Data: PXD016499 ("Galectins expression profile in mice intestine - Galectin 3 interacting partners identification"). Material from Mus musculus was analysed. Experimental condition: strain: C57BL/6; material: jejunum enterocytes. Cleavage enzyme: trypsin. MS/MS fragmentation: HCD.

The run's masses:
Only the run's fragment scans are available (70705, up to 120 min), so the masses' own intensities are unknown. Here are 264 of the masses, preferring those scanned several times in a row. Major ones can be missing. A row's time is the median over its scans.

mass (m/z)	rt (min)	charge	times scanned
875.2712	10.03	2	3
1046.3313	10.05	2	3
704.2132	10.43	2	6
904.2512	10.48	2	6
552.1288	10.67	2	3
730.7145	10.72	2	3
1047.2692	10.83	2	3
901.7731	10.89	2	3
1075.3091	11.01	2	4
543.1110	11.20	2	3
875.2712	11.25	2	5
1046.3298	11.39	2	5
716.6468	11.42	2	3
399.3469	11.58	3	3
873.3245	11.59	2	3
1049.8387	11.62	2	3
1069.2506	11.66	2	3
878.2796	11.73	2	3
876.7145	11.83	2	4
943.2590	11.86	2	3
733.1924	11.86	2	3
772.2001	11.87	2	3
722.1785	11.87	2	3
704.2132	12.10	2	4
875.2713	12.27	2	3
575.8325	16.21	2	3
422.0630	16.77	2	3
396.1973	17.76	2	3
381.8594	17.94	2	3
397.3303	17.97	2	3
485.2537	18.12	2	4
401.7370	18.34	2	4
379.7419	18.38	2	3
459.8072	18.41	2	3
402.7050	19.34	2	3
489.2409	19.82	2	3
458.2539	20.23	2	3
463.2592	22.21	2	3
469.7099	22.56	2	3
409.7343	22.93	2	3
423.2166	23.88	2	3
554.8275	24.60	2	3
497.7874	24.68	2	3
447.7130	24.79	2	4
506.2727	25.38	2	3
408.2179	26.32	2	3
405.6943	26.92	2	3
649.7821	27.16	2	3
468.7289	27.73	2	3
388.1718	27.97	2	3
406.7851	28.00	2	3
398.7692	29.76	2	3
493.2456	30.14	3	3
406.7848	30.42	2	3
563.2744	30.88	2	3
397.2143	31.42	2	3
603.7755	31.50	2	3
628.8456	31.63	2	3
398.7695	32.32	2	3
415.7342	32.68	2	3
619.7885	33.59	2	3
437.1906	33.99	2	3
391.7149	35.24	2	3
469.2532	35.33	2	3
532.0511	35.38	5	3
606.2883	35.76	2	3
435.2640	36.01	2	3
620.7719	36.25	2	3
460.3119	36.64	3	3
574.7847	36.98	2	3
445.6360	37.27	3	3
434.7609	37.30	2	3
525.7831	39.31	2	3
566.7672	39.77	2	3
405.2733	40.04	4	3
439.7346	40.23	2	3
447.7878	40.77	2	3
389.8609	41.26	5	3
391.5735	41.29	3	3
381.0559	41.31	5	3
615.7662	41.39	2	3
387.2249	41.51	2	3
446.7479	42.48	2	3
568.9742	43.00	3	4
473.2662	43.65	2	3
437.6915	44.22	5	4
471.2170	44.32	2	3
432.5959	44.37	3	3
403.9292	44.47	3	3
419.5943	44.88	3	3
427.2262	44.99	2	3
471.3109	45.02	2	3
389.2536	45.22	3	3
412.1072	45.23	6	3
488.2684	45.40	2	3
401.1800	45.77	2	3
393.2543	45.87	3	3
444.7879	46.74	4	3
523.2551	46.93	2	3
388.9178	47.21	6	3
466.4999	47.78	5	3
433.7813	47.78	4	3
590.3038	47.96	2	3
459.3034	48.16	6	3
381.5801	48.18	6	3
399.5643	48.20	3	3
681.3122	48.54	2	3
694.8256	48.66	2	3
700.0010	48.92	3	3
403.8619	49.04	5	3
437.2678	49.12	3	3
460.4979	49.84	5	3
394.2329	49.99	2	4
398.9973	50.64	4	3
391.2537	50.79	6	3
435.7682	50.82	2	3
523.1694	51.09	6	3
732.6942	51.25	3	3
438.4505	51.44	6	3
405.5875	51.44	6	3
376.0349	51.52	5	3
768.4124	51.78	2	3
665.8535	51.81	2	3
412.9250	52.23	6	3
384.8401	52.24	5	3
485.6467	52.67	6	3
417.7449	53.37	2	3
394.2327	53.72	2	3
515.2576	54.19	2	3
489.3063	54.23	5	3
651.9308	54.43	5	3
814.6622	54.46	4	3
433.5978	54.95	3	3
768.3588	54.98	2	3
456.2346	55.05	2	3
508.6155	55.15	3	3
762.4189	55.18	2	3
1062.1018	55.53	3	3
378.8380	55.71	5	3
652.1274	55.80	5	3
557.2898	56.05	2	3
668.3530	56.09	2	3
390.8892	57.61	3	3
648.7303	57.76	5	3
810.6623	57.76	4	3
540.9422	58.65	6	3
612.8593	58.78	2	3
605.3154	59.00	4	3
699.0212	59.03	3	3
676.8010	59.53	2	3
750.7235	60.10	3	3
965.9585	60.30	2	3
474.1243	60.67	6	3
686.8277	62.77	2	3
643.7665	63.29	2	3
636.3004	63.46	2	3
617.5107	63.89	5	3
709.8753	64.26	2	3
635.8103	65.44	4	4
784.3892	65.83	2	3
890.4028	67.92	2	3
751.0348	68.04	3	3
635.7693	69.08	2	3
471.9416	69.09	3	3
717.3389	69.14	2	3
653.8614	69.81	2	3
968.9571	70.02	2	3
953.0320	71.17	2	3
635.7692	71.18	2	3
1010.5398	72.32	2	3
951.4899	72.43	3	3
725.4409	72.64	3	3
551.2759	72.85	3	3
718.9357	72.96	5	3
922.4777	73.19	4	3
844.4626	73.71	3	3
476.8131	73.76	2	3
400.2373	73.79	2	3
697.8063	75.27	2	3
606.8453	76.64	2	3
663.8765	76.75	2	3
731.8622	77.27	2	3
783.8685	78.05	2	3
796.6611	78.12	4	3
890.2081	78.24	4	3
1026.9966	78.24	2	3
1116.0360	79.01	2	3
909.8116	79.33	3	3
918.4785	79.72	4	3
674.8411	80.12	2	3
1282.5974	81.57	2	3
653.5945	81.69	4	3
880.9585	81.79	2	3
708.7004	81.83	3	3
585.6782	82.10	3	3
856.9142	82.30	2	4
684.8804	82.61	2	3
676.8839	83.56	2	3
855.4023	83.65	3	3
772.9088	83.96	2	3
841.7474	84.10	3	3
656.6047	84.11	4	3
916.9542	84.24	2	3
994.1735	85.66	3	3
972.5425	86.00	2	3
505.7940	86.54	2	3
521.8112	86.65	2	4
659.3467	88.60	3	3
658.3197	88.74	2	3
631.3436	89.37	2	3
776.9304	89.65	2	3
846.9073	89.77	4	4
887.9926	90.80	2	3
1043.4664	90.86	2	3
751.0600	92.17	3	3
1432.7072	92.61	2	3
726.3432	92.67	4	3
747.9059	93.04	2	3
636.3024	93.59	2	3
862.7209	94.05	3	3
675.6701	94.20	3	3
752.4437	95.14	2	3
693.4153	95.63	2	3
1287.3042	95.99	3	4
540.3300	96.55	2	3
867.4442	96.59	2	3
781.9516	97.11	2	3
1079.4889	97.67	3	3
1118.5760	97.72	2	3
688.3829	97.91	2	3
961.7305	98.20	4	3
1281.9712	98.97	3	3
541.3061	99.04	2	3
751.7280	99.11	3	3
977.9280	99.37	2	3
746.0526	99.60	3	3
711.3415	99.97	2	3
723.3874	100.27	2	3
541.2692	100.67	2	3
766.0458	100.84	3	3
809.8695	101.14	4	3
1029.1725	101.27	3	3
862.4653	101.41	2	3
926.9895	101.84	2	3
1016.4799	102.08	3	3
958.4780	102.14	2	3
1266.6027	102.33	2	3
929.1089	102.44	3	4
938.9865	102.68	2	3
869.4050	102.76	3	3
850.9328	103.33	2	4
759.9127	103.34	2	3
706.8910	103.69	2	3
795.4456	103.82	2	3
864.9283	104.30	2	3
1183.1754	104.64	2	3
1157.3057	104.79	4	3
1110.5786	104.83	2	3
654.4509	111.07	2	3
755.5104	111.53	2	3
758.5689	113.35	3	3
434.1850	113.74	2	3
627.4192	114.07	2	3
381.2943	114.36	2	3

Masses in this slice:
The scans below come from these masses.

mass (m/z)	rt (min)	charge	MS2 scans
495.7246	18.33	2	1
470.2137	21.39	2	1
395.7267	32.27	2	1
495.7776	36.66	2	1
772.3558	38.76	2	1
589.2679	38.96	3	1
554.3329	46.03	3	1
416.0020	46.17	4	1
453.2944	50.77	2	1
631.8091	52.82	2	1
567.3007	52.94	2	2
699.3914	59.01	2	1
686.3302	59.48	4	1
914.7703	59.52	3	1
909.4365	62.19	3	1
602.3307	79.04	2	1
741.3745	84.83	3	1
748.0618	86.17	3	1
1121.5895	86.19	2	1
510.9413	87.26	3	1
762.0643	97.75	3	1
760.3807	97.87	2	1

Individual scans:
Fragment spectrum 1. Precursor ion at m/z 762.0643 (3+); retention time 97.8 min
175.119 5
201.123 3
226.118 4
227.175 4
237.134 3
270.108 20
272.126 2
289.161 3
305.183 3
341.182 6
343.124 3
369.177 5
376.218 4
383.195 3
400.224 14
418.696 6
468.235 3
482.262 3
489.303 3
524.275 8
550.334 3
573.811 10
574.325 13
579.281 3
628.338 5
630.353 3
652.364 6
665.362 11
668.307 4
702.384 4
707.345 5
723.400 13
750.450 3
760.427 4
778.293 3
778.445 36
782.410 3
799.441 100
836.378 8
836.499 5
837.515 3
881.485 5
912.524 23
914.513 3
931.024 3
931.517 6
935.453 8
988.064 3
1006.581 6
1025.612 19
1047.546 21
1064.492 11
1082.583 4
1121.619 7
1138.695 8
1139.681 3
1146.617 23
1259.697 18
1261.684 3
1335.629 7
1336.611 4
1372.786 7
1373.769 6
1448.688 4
Rank 1: [Acetyl]-HTLGQQEVEVDGLIAYIAGTK
ID confidence: moderate, 80%
Assignments: y7 = 723.400 | b9 = 1064.492 | b8 = 935.453 | b7 = 836.378 | y11 = 1121.619 | b12 = 1335.629 | b7(2+) = 418.696 | y10 = 1006.581 | y6 = 652.364 | y8 = 836.499 | b6 = 707.345 | y4 = 376.218 | b4(2+) = 226.118 | b13 = 1448.688 | b12(2+) = 668.307 | b5 = 579.281 | y5 = 489.303 | b8(2+) = 468.235 | y3 = 305.183

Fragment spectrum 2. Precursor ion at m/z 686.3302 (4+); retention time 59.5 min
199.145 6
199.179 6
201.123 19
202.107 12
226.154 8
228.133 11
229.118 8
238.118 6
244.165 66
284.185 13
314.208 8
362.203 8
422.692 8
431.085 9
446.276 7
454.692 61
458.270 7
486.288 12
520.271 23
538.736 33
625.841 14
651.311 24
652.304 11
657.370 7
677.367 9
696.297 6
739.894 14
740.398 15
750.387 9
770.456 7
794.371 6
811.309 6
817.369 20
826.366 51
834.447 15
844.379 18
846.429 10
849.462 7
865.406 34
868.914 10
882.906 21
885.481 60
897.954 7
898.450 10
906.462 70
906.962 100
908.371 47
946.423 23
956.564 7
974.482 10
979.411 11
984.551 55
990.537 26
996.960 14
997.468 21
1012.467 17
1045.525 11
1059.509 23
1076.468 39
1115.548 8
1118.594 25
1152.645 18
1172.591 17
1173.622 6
Rank 1: ATM[Oxidation]TQTEHHHLFSNILDVMSASQK
ID confidence: strong, 90%
Assignments: b14(2+) = 826.366 | y8 = 865.406 | y6 = 651.311 | y5 = 520.271 | b15(2+) = 882.906 | b17(2+) isotope = 997.468 | b17(2+) = 996.960 | y7 = 750.387 | y3 = 362.203 | b21(3+) = 794.371

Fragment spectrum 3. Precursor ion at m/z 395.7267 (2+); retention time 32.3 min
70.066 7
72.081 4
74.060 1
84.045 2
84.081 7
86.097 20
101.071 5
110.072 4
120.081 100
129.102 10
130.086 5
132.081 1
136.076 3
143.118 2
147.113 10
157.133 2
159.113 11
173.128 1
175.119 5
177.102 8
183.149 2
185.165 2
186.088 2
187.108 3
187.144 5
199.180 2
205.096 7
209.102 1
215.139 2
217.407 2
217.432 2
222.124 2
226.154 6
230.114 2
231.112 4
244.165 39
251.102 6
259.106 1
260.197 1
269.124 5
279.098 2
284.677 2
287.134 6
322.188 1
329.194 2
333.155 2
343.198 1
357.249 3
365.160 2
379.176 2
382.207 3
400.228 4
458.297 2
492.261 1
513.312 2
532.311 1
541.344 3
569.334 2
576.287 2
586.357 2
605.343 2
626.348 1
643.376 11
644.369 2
Rank 1: FGQTLPK
ID confidence: very strong, 99%
Assignments: Imm-F = 120.081 | y2 = 244.165 | Imm-L/I = 86.097 | y6 = 643.376 | y1-H2O = 129.102 | y1 = 147.113 | a2 = 177.102 | Imm-P = 70.066 | b2 = 205.096 | Imm-K-NH3 = 84.081 | y2-H2O = 226.154 | int GQT = 287.134 | Imm-Q = 101.071 | y1-NH3 = 130.086 | int GQT-H2O = 269.124 | int TL-CO = 187.144 | y3 = 357.249 | int GQ = 186.088 | y5-H2O(2+) = 284.677 | y4 = 458.297 | int TL = 215.139 | b3 = 333.155 | y5 = 586.357 | Imm-Q-NH3 = 84.045 | y5-NH3 = 569.334 | int QT = 230.114 | Imm-T = 74.060 | y6(2+) = 322.188 | int QTL = 343.198 | y6-NH3 = 626.348

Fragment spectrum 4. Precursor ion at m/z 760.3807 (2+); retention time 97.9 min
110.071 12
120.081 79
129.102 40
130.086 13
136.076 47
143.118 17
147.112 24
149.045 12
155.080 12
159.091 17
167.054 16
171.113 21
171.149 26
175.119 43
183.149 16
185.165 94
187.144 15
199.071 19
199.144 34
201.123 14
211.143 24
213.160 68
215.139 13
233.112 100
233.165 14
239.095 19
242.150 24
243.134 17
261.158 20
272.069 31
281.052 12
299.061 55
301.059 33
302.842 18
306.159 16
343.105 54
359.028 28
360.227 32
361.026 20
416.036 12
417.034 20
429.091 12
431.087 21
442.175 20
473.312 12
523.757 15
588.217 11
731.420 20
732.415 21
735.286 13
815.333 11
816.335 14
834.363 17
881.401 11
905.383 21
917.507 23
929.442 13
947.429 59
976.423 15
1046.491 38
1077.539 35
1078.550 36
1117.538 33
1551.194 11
Rank 1: VIFLEDDDVAAVVD
ID confidence: very strong, 99%
Assignments: y2 = 233.112 | a2 = 185.165 | Imm-F = 120.081 | b2 = 213.160 | b8 = 947.429 | b9 = 1046.491 | b10 = 1117.538 | b3 = 360.227 | int VAA = 242.150 | b4 = 473.312

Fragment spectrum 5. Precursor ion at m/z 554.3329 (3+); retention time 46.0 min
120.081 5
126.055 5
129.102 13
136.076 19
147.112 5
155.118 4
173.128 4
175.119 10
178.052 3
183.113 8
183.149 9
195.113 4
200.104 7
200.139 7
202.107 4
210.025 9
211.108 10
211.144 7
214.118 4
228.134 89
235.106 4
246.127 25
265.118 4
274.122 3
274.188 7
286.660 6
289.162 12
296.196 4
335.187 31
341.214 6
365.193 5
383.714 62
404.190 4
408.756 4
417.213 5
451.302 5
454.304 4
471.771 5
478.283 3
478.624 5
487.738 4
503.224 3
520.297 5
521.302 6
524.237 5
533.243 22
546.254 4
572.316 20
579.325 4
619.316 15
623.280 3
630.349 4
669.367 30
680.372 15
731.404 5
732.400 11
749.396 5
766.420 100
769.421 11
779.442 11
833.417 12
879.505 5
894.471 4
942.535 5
Rank 1: AGVHIKLPLLSKDNR
ID confidence: very strong, 99%
Assignments: b3 = 228.134 | y5 = 619.316 | y2 = 289.162 | y6 = 732.400 | y1 = 175.119 | a3 = 200.139 | b4 = 365.193 | y8(2+) = 471.771 | y8 = 942.535 | y12(3+) = 478.624 | b8(2+) = 408.756 | y3 = 404.190 | b5 = 478.283
Further peaks fit a co-eluting peptide: INIPPPSVNR, charge 2, m/z 553.82; its peaks: y5 = 572.316 | y6 = 669.367 | y7 = 766.420 | y8 = 879.505

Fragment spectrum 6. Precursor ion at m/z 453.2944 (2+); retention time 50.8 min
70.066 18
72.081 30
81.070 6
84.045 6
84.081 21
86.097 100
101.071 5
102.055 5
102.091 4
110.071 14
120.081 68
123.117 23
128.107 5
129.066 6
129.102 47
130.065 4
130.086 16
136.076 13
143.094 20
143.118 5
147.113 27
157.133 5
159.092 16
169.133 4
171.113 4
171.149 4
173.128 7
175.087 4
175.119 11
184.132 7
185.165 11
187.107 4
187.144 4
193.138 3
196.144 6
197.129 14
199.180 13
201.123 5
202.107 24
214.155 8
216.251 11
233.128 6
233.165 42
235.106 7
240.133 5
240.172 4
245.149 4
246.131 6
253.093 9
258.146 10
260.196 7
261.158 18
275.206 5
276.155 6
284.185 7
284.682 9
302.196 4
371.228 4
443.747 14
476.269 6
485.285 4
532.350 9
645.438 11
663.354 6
Rank 1: IFLEKKK
ID confidence: strong, 85%
Assignments: Imm-L/I = 86.097 | Imm-F = 120.081 | y1-H2O = 129.102 | a2 = 233.165 | y1 = 147.113 | Imm-K-NH3 = 84.081 | b2 = 261.158 | y1-NH3 = 130.086 | y5 = 645.438 | y4 = 532.350 | Imm-E-H2O = 84.045 | y2 = 275.206 | Imm-E = 102.055 | b4-H2O = 485.285 | int LEK = 371.228

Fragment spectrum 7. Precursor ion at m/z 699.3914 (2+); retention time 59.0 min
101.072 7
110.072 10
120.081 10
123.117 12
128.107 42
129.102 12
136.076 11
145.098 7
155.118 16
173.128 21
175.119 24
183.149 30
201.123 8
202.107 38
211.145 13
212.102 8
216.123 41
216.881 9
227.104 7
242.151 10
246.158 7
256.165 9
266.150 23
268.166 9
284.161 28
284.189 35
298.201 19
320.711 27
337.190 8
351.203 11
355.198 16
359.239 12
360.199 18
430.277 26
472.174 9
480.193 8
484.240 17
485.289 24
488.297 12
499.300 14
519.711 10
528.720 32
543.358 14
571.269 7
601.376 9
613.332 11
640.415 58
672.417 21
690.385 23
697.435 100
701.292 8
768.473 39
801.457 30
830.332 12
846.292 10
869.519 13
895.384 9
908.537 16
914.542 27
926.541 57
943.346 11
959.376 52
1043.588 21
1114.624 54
Rank 1: [Acetyl]-LQAEIEALKGQR
ID confidence: moderate, 75%
Assignments: y10 = 1114.624 | a1 = 128.107 | y7 = 801.457 | b2 = 284.161 | y8 = 914.542 | y1 = 175.119 | precursor-H2O(2+) = 690.385 | b2-H2O = 266.150 | y9 = 1043.588 | y6 = 672.417 | y3 = 360.199 | b4 = 484.240 | b3 = 355.198 | y4 = 488.297 | y11-NH3(2+) = 613.332 | y5 = 601.376 | a2 = 256.165 | b3-H2O = 337.190 | Imm-Q = 101.072

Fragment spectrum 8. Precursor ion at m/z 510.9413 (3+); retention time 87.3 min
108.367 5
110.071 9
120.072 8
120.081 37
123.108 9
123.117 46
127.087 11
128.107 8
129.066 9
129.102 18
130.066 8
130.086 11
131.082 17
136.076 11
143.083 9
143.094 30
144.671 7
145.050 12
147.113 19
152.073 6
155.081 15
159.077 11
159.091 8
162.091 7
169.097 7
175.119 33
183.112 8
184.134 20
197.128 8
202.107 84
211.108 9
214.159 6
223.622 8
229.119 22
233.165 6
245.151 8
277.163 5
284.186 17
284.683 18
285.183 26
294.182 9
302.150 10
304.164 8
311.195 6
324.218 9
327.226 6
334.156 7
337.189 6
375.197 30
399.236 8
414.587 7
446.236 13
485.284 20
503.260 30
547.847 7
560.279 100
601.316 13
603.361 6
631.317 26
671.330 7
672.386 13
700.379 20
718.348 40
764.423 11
Rank 1: GPFWLVLSAGGAAER
ID confidence: very strong, 99%
Assignments: y6 = 560.279 | y8 = 718.348 | Imm-F = 120.081 | y1 = 175.119 | y5 = 503.260 | y3 = 375.197 | y7 = 631.317 | b6 = 700.379 | b2 = 155.081 | y4 = 446.236 | b5 = 601.316 | a6 = 672.386 | a2 = 127.087 | b3 = 302.150 | int WLV = 399.236 | y2 = 304.164 | Imm-W = 159.091 | y4(2+) = 223.622

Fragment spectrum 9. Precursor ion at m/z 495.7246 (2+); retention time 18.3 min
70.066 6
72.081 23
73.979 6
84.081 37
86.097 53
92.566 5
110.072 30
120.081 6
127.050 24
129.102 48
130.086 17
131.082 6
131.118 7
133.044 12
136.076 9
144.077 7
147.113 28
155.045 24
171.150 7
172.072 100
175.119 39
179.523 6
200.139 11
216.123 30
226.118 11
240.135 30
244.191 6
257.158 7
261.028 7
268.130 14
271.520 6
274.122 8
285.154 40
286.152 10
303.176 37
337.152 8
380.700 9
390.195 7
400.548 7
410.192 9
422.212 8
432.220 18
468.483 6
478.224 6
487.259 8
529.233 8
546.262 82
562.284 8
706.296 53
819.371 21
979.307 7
Rank 1: GNLC[Carbamidomethyl]NEQR
ID confidence: very strong, 99%
Assignments: b2 = 172.072 | y4 = 546.262 | y5 = 706.296 | Imm-L/I = 86.097 | b3 = 285.154 | y1 = 175.119 | y2 = 303.176 | b2-NH3 = 155.045 | y6 = 819.371 | y3 = 432.220 | b3-NH3 = 268.130 | Imm-C(cam) = 133.044 | y2-NH3 = 286.152 | y6(2+) = 410.192 | int LC[Carbamidomethyl] = 274.122 | y4-NH3 = 529.233 | a3 = 257.158 | a2 = 144.077

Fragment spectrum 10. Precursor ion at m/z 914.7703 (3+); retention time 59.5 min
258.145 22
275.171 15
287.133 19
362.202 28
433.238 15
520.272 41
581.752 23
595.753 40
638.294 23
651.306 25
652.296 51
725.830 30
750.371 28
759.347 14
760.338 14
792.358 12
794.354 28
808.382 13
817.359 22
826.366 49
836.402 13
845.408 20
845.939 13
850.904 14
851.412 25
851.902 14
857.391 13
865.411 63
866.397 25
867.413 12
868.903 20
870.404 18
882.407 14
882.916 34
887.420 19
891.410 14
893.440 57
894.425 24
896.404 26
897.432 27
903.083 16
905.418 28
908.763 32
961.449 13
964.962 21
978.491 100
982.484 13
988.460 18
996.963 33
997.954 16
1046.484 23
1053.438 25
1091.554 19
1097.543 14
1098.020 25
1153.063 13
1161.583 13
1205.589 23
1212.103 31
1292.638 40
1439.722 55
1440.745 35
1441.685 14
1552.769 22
The same neutral mass as scan 2, in a different charge state and at about the same time. Recurring here: scan 2's b14(2+), b15(2+), b17(2+), y3, y5, y6, y7 and y8.
Rank 1: ATM[Oxidation]TQTEHHHLFSNILDVMSASQK
ID confidence: very strong, 99%
Assignments: y9 = 978.491 | y8 = 865.411 | precursor-CH4SO(3+) = 893.440 | y13 = 1439.722 | b11(2+) = 652.296 | b14(2+) = 826.366 | y5 = 520.272 | b10(2+) = 595.753 | y12 = 1292.638 | b15(2+) = 882.916 | b17(2+) = 996.963 | precursor-H2O(3+) = 908.763 | y21(2+) = 1212.103 | b12(2+) = 725.830 | y7 = 750.371 | y3 = 362.202 | y6 = 651.306 | b9 = 1053.438 | b18(2+) = 1046.484 | y2-NH3 = 258.145 | b14-H2O(2+) = 817.359 | int ASQ = 287.133 | b17-NH3(2+) = 988.460 | y4 = 433.238 | y2 = 275.171 | y19(2+) = 1097.543 | b13-H2O(2+) = 760.338 | y20(2+) = 1161.583 | y17(2+) = 982.484 | y20-NH3(2+) = 1153.063 | y9-NH3 = 961.449

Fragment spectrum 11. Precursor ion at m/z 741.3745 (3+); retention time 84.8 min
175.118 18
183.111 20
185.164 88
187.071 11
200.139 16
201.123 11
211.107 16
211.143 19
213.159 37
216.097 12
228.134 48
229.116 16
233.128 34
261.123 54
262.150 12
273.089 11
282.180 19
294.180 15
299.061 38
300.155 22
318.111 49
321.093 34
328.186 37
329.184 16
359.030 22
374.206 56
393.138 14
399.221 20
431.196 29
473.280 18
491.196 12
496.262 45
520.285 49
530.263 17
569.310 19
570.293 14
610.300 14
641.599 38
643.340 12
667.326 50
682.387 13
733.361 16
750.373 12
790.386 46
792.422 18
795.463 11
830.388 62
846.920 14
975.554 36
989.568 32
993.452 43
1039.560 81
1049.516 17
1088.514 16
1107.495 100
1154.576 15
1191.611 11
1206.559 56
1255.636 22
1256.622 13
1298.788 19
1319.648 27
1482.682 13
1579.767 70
Rank 1: VLDAMLPYLVNYYGNPHSR
ID confidence: very strong, 99%
Assignments: y9 = 1107.495 | a2 = 185.164 | y13 = 1579.767 | y7 = 830.388 | int LPY = 374.206 | y10 = 1206.559 | int PY = 261.123 | y6 = 667.326 | int DAM = 318.111 | y13(2+) = 790.386 | y4 = 496.262 | y8 = 993.452 | b2 = 213.159 | b3 = 328.186 | int PY-CO = 233.128 | int LDAM = 431.196 | y11 = 1319.648 | int LDA = 300.155 | b4 = 399.221 | int LP = 211.143 | y1 = 175.118 | b5 = 530.263 | int LD = 229.116 | y5 = 610.300 | y14(2+) = 846.920 | y2 = 262.150 | b6 = 643.340 | int DA = 187.071 | int LD-CO = 201.123
Further peaks fit a co-eluting peptide: LNTDPM[Oxidation]LLQFFK, charge 2, m/z 741.89; its peaks: b2 = 228.134 | y2 = 294.180 | b3 = 329.184 | y4 = 569.310 | y5 = 682.387 | y8 = 1039.560 | y10 = 1255.636

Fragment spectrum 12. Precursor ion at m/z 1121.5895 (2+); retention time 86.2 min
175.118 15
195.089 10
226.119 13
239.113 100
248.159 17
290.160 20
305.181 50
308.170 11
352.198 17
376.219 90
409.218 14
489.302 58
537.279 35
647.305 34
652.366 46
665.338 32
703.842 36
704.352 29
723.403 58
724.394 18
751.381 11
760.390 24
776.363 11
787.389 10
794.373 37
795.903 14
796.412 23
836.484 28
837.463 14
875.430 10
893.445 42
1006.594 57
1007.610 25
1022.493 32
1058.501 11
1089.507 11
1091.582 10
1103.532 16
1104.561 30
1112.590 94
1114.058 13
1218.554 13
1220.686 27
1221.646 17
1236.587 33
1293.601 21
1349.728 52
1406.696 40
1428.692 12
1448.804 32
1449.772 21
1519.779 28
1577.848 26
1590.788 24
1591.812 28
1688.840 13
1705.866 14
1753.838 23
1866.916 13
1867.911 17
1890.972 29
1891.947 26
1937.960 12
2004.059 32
Rank 1: HTLGQQEVEVDGLIAYIAGTK
ID confidence: very strong, 99%
Assignments: b2 = 239.113 | precursor-H2O(2+) = 1112.590 | y4 = 376.219 | y7 = 723.403 | y5 = 489.302 | y10 = 1006.594 | y13 = 1349.728 | y3 = 305.181 | y6 = 652.366 | b8 = 893.445 | b13 = 1406.696 | b7 = 794.373 | b13(2+) = 703.842 | b5 = 537.279 | b12(2+) = 647.305 | b11 = 1236.587 | y14 = 1448.804 | y19 = 2004.059 | b9 = 1022.493 | b6 = 665.338 | y18 = 1890.972 | b14 = 1519.779 | y8 = 836.484 | y12 = 1220.686 | y15 = 1577.848 | b15 = 1590.788 | b14(2+) = 760.390 | b12 = 1293.601 | y2 = 248.159 | b3 = 352.198 | b10-H2O = 1103.532 | b15(2+) = 795.903 | b4 = 409.218 | b11-H2O = 1218.554 | b14-H2O(2+) = 751.381 | b7-H2O = 776.363 | b15-NH3(2+) = 787.389 | b8-H2O = 875.430

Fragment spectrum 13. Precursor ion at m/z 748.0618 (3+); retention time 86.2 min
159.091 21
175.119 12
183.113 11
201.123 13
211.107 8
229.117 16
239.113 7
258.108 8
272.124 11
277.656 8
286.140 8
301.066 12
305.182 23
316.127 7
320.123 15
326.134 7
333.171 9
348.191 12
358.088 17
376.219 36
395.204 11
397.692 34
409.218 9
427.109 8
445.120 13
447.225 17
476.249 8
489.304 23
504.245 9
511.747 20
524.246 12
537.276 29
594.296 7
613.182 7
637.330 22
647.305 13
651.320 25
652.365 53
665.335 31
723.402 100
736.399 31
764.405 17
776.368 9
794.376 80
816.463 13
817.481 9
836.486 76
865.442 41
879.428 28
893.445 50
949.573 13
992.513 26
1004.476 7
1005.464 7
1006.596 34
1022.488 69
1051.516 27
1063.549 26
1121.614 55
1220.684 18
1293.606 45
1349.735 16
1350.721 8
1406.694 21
Same neutral mass as scan 12, at another charge and at about the same time. Recurring here: that scan's y4, y5, y6, y7, y8, y10, y12 and y13.
Rank 1: HTLGQQEVEVDGLIAYIAGTK
ID confidence: very strong, 99%
Assignments: y7 = 723.402 | b7 = 794.376 | y8 = 836.486 | b9 = 1022.488 | y11 = 1121.614 | y6 = 652.365 | b8 = 893.445 | b12 = 1293.606 | y4 = 376.219 | b7(2+) = 397.692 | y10 = 1006.596 | b6 = 665.335 | b5 = 537.276 | y5 = 489.304 | y3 = 305.182 | b13 = 1406.694 | b9(2+) = 511.747 | y12 = 1220.684 | b8(2+) = 447.225 | int EV = 229.117 | y13 = 1349.735 | b12(2+) = 647.305 | int EV-CO = 201.123 | y9 = 949.573 | int IAY = 348.191 | int VDG = 272.124 | b6(2+) = 333.171 | b7-H2O = 776.368 | b4 = 409.218 | int QE = 258.108 | int DGL = 286.140 | int EV-H2O = 211.107 | b9-H2O = 1004.476 | b9-NH3 = 1005.464 | b2 = 239.113
Further peaks fit a co-eluting peptide: GDFLALDLGGTNFR, charge 2, m/z 748.38; its peaks: y1 = 175.119 | b3 = 320.123 | b5 = 504.245 | y5 = 594.296 | y6 = 651.320 | y7 = 764.405 | y8 = 879.428 | y9 = 992.513 | y10 = 1063.549

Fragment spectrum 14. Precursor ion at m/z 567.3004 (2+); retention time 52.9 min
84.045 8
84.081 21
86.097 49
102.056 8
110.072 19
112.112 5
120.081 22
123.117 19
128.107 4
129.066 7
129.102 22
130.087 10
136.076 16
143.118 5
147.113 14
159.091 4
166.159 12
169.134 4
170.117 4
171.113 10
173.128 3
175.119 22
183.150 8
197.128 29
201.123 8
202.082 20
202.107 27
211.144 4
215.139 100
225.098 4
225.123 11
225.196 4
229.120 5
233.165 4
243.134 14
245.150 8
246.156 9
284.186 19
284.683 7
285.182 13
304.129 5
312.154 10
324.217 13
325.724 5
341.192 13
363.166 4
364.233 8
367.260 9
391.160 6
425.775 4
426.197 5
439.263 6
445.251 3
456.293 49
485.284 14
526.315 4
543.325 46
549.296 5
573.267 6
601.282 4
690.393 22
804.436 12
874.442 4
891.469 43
Rank 1: EISNFSPIAR
ID confidence: very strong, 99%
Assignments: a2 = 215.139 | Imm-L/I = 86.097 | y4 = 456.293 | y5 = 543.325 | y8 = 891.469 | y1 = 175.119 | y6 = 690.393 | Imm-F = 120.081 | int SN = 202.082 | b2 = 243.134 | y7 = 804.436 | b2-H2O = 225.123 | b3-H2O = 312.154 | y2 = 246.156 | int IS = 201.123 | Imm-E-H2O = 84.045 | a1 = 102.056 | int PI-CO = 183.150 | y4-NH3 = 439.263 | b5-H2O = 573.267 | b4-H2O = 426.197 | y8-NH3 = 874.442 | int PI = 211.144 | int IS-CO = 173.128

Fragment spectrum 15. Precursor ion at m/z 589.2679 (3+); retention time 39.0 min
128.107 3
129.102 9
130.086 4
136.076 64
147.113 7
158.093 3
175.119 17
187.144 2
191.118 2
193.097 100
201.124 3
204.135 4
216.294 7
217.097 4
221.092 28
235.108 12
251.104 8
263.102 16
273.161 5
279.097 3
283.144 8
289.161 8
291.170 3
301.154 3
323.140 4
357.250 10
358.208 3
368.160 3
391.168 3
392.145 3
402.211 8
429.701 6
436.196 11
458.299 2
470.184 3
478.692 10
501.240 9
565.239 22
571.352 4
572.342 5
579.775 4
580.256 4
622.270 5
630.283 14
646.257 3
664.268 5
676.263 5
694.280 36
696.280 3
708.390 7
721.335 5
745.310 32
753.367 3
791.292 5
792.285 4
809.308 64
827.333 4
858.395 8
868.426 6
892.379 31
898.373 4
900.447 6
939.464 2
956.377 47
Rank 1: SRM[Oxidation]DGTYAC[Carbamidomethyl]SYTPLK
ID confidence: very strong, 99%
Assignments: Imm-Y = 136.076 | y3 = 357.250 | y1-H2O = 129.102 | y1 = 147.113 | y6 = 708.390 | y7 = 868.426 | b6 = 664.268 | b7 = 827.333 | y1-NH3 = 130.086 | b8 = 898.373 | b12-H2O(2+) = 696.280 | b3 = 391.168 | b6-H2O = 646.257 | y8 = 939.464 | y4 = 458.299
Further peaks fit a co-eluting peptide: GYFDEEM[Oxidation]NR, charge 2, m/z 588.73; its peaks: y1 = 175.119 | b2 = 221.092 | y2 = 289.161 | b3 = 368.160 | y3 = 436.196 | y4 = 565.239 | y5 = 694.280 | y6 = 809.308 | y7 = 956.377

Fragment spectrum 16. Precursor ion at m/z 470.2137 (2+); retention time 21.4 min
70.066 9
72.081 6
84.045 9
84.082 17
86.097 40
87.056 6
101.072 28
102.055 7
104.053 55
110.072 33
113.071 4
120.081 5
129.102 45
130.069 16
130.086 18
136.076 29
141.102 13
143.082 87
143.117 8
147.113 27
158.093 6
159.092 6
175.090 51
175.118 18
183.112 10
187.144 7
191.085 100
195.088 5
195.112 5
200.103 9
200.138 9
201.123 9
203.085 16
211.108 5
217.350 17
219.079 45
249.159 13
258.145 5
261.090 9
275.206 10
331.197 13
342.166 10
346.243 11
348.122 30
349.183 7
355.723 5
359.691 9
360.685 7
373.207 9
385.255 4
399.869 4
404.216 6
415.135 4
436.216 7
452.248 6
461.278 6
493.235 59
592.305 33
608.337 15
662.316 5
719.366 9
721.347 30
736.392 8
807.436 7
Rank 1: SMEVGSSSR
ID confidence: very strong, 99%
Assignments: a2 = 191.085 | y5 = 493.235 | Imm-M = 104.053 | b2 = 219.079 | y6 = 592.305 | y7 = 721.347 | b3 = 348.122 | y1 = 175.118 | Imm-E-H2O = 84.045 | y4 = 436.216 | Imm-E = 102.055 | y3 = 349.183 | Imm-V = 72.081 | y1-NH3 = 158.093

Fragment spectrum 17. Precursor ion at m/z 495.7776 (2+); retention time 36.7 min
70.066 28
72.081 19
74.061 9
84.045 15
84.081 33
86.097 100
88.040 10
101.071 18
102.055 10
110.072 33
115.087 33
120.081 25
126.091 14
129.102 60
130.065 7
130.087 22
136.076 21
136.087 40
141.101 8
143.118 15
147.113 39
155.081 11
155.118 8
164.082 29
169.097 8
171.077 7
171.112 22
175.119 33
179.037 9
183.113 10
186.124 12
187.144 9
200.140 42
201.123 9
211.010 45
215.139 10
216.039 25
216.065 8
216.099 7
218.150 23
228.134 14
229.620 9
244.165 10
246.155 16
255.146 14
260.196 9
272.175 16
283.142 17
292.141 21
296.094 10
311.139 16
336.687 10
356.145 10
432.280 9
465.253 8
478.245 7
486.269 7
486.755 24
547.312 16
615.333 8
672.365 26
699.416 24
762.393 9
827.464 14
Rank 1: [Delta:H(2)C(2)]-HQSVQLPR
ID confidence: strong, 85%
Assignments: Imm-L/I = 86.097 | a1 = 136.087 | y1 = 175.119 | Imm-H = 110.072 | b1 = 164.082 | Imm-P = 70.066 | y6 = 699.416 | b2 = 292.141 | Imm-V = 72.081 | Imm-Q = 101.071 | y2 = 272.175 | Imm-Q-NH3 = 84.045 | y2-NH3 = 255.146 | b4 = 478.245

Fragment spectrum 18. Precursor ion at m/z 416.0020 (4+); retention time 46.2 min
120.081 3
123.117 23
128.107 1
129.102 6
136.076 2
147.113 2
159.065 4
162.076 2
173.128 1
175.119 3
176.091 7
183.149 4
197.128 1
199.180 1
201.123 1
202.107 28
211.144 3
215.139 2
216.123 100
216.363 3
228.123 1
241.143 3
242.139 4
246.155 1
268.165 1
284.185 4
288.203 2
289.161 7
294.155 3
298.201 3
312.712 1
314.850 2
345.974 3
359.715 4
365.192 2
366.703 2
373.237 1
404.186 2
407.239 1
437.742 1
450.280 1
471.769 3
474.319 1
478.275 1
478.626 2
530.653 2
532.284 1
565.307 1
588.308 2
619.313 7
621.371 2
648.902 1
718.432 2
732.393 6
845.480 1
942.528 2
Same neutral mass as scan 5, in a different charge state and at about the same time. Recurring here: scan 5's y1, y2, y3, y5, y6, y8, y8(2+) and y12(3+).
Rank 1: AGVHIKLPLLSKDNR
ID confidence: very strong, 99%
Assignments: y5 = 619.313 | y2 = 289.161 | y6 = 732.393 | y1 = 175.119 | y8(2+) = 471.769 | y3 = 404.186 | y12(3+) = 478.626 | y8 = 942.528 | b4 = 365.192 | y8(3+) = 314.850 | y6(2+) = 366.703 | y14(3+) = 530.653 | b5 = 478.275 | y4 = 532.284 | y7 = 845.480 | y11(2+) = 648.902 | a5 = 450.280

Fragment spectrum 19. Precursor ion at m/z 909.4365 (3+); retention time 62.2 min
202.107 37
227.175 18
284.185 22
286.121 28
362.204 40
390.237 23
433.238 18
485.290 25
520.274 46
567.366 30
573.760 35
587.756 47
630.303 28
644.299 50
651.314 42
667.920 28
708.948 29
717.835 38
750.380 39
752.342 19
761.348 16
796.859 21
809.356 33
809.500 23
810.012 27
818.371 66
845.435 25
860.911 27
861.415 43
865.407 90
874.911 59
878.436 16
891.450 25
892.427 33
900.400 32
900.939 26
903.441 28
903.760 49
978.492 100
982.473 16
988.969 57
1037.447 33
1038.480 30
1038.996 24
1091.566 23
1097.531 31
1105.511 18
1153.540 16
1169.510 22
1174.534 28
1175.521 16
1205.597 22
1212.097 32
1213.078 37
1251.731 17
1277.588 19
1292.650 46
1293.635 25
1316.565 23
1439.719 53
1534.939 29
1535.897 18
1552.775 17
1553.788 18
Relative to scan 10, this peptide measures about 16.00 Da lighter. The peaks in common include scan 10's y6, y7, y8, y9, y12, y13, y19(2+) and y21(2+). Shifted by that mass, divided by the ion's charge: that scan's b9 to 1037.447, b10(2+) to 587.756, b11(2+) to 644.299, b12(2+) to 717.835, b14(2+) to 818.371.
Rank 1: ATMTQTEHHHLFSNILDVMSASQK
ID confidence: very strong, 99%
Assignments: y9 = 978.492 | y8 = 865.407 | b14(2+) = 818.371 | b15(2+) = 874.911 | b17(2+) = 988.969 | y13 = 1439.719 | b11(2+) = 644.299 | precursor-NH3(3+) = 903.760 | b10(2+) = 587.756 | y12 = 1292.650 | y5 = 520.274 | y6 = 651.314 | y3 = 362.204 | y7 = 750.380 | b12(2+) = 717.835 | b14-H2O(2+) = 809.356 | b9 = 1037.447 | y21(2+) = 1212.097 | y19(2+) = 1097.531 | b3-H2O = 286.121 | b21-NH3(2+) = 1174.534 | precursor-H2O(3+) = 903.441 | y15(2+) = 845.435 | y10 = 1091.566 | b13-H2O(2+) = 752.342 | int IL = 227.175 | y4 = 433.238 | b13(2+) = 761.348

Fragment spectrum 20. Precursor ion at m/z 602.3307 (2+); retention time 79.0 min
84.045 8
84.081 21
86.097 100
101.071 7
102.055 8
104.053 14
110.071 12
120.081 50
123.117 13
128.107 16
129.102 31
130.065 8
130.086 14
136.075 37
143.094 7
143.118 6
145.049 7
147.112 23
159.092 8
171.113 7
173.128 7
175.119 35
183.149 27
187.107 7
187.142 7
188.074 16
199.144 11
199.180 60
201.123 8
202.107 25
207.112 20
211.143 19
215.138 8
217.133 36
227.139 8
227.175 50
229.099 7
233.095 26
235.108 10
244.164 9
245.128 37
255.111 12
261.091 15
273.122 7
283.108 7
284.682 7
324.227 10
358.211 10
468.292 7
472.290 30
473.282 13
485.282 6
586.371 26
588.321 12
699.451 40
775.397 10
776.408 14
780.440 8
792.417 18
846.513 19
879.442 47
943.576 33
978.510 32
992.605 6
Rank 1: MEPFLLNAIR
ID confidence: very strong, 99%
Assignments: Imm-L/I = 86.097 | Imm-F = 120.081 | y6 = 699.451 | y1 = 175.119 | y8 = 943.576 | y8(2+) = 472.290 | y5 = 586.371 | a2 = 233.095 | y7 = 846.513 | b2 = 261.091 | Imm-M = 104.053 | y4 = 473.282 | int PFL = 358.211 | Imm-E-H2O = 84.045 | Imm-E = 102.055

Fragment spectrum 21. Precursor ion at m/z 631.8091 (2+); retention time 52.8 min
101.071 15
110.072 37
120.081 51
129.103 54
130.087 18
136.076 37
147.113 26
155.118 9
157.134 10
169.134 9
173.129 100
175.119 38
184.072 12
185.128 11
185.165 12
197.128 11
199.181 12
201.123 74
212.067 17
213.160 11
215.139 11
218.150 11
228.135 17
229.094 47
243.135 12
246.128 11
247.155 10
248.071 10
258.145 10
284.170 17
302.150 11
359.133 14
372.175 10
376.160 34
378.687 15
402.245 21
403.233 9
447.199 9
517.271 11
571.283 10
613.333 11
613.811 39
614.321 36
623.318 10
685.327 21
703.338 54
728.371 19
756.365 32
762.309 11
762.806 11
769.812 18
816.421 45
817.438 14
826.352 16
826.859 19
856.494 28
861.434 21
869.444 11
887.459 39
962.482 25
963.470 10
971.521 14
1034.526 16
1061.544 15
Rank 1: NNFALGEDGGLR
ID confidence: very strong, 99%
Assignments: y7 = 703.338 | Imm-F = 120.081 | b2 = 229.094 | y8 = 816.421 | y9 = 887.459 | y1 = 175.119 | b3 = 376.160 | y4 = 402.245 | y7-H2O = 685.327 | int GGL = 228.135 | b2-NH3 = 212.067 | y10 = 1034.526 | b3-NH3 = 359.133 | y9-H2O = 869.444 | y5 = 517.271 | b4 = 447.199

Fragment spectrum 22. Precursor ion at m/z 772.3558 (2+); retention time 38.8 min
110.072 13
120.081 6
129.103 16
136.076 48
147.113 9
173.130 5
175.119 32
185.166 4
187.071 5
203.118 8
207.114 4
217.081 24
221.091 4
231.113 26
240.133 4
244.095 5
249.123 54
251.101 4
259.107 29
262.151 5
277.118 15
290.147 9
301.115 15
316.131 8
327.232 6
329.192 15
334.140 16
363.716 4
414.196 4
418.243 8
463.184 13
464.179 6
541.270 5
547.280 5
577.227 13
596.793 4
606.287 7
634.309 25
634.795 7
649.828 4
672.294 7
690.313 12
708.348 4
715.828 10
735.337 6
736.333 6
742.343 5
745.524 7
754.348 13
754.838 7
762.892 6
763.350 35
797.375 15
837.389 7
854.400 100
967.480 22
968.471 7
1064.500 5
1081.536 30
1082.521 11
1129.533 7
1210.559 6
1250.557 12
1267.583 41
Rank 1: [Acetyl]-AYGENIGYSEKDR
ID confidence: strong, 85%
Assignments: y7 = 854.400 | a2 = 249.123 | Imm-Y = 136.076 | y11 = 1267.583 | precursor-H2O(2+) = 763.350 | y1 = 175.119 | y9 = 1081.536 | b2-H2O = 259.107 | y5 = 634.309 | int SE = 217.081 | y8 = 967.480 | b3 = 334.140 | y6 = 797.375 | int GEN = 301.115 | b2 = 277.118 | b4 = 463.184 | b5 = 577.227 | y11-NH3 = 1250.557 | b6 = 690.313 | y12(2+) = 715.828 | y2 = 290.147 | y3 = 418.243 | b3-H2O = 316.131 | b6-H2O = 672.294 | y7-NH3 = 837.389 | y10 = 1210.559 | int YGEN = 464.179 | y4 = 547.280 | y9-NH3 = 1064.500 | int GE = 187.071 | y9(2+) = 541.270 | int EN = 244.095 | y10-H2O(2+) = 596.793 | int YG = 221.091 | int YS = 251.101 | int GENI = 414.196

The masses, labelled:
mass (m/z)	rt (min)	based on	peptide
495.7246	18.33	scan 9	GNLC[Carbamidomethyl]NEQR
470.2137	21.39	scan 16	SMEVGSSSR
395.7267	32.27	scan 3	FGQTLPK
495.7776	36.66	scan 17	[Delta:H(2)C(2)]-HQSVQLPR
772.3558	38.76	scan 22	[Acetyl]-AYGENIGYSEKDR
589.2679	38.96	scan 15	SRM[Oxidation]DGTYAC[Carbamidomethyl]SYTPLK
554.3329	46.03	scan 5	AGVHIKLPLLSKDNR
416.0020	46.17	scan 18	AGVHIKLPLLSKDNR
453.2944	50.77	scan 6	IFLEKKK
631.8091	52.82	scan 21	NNFALGEDGGLR
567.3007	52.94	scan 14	EISNFSPIAR
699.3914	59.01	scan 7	[Acetyl]-LQAEIEALKGQR (uncertain)
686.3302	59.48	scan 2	ATM[Oxidation]TQTEHHHLFSNILDVMSASQK
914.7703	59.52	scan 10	ATM[Oxidation]TQTEHHHLFSNILDVMSASQK
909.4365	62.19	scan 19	ATMTQTEHHHLFSNILDVMSASQK
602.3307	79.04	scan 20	MEPFLLNAIR
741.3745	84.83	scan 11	VLDAMLPYLVNYYGNPHSR
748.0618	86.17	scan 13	HTLGQQEVEVDGLIAYIAGTK
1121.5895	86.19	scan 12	HTLGQQEVEVDGLIAYIAGTK
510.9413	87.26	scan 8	GPFWLVLSAGGAAER
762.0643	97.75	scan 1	[Acetyl]-HTLGQQEVEVDGLIAYIAGTK (uncertain)
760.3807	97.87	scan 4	VIFLEDDDVAAVVD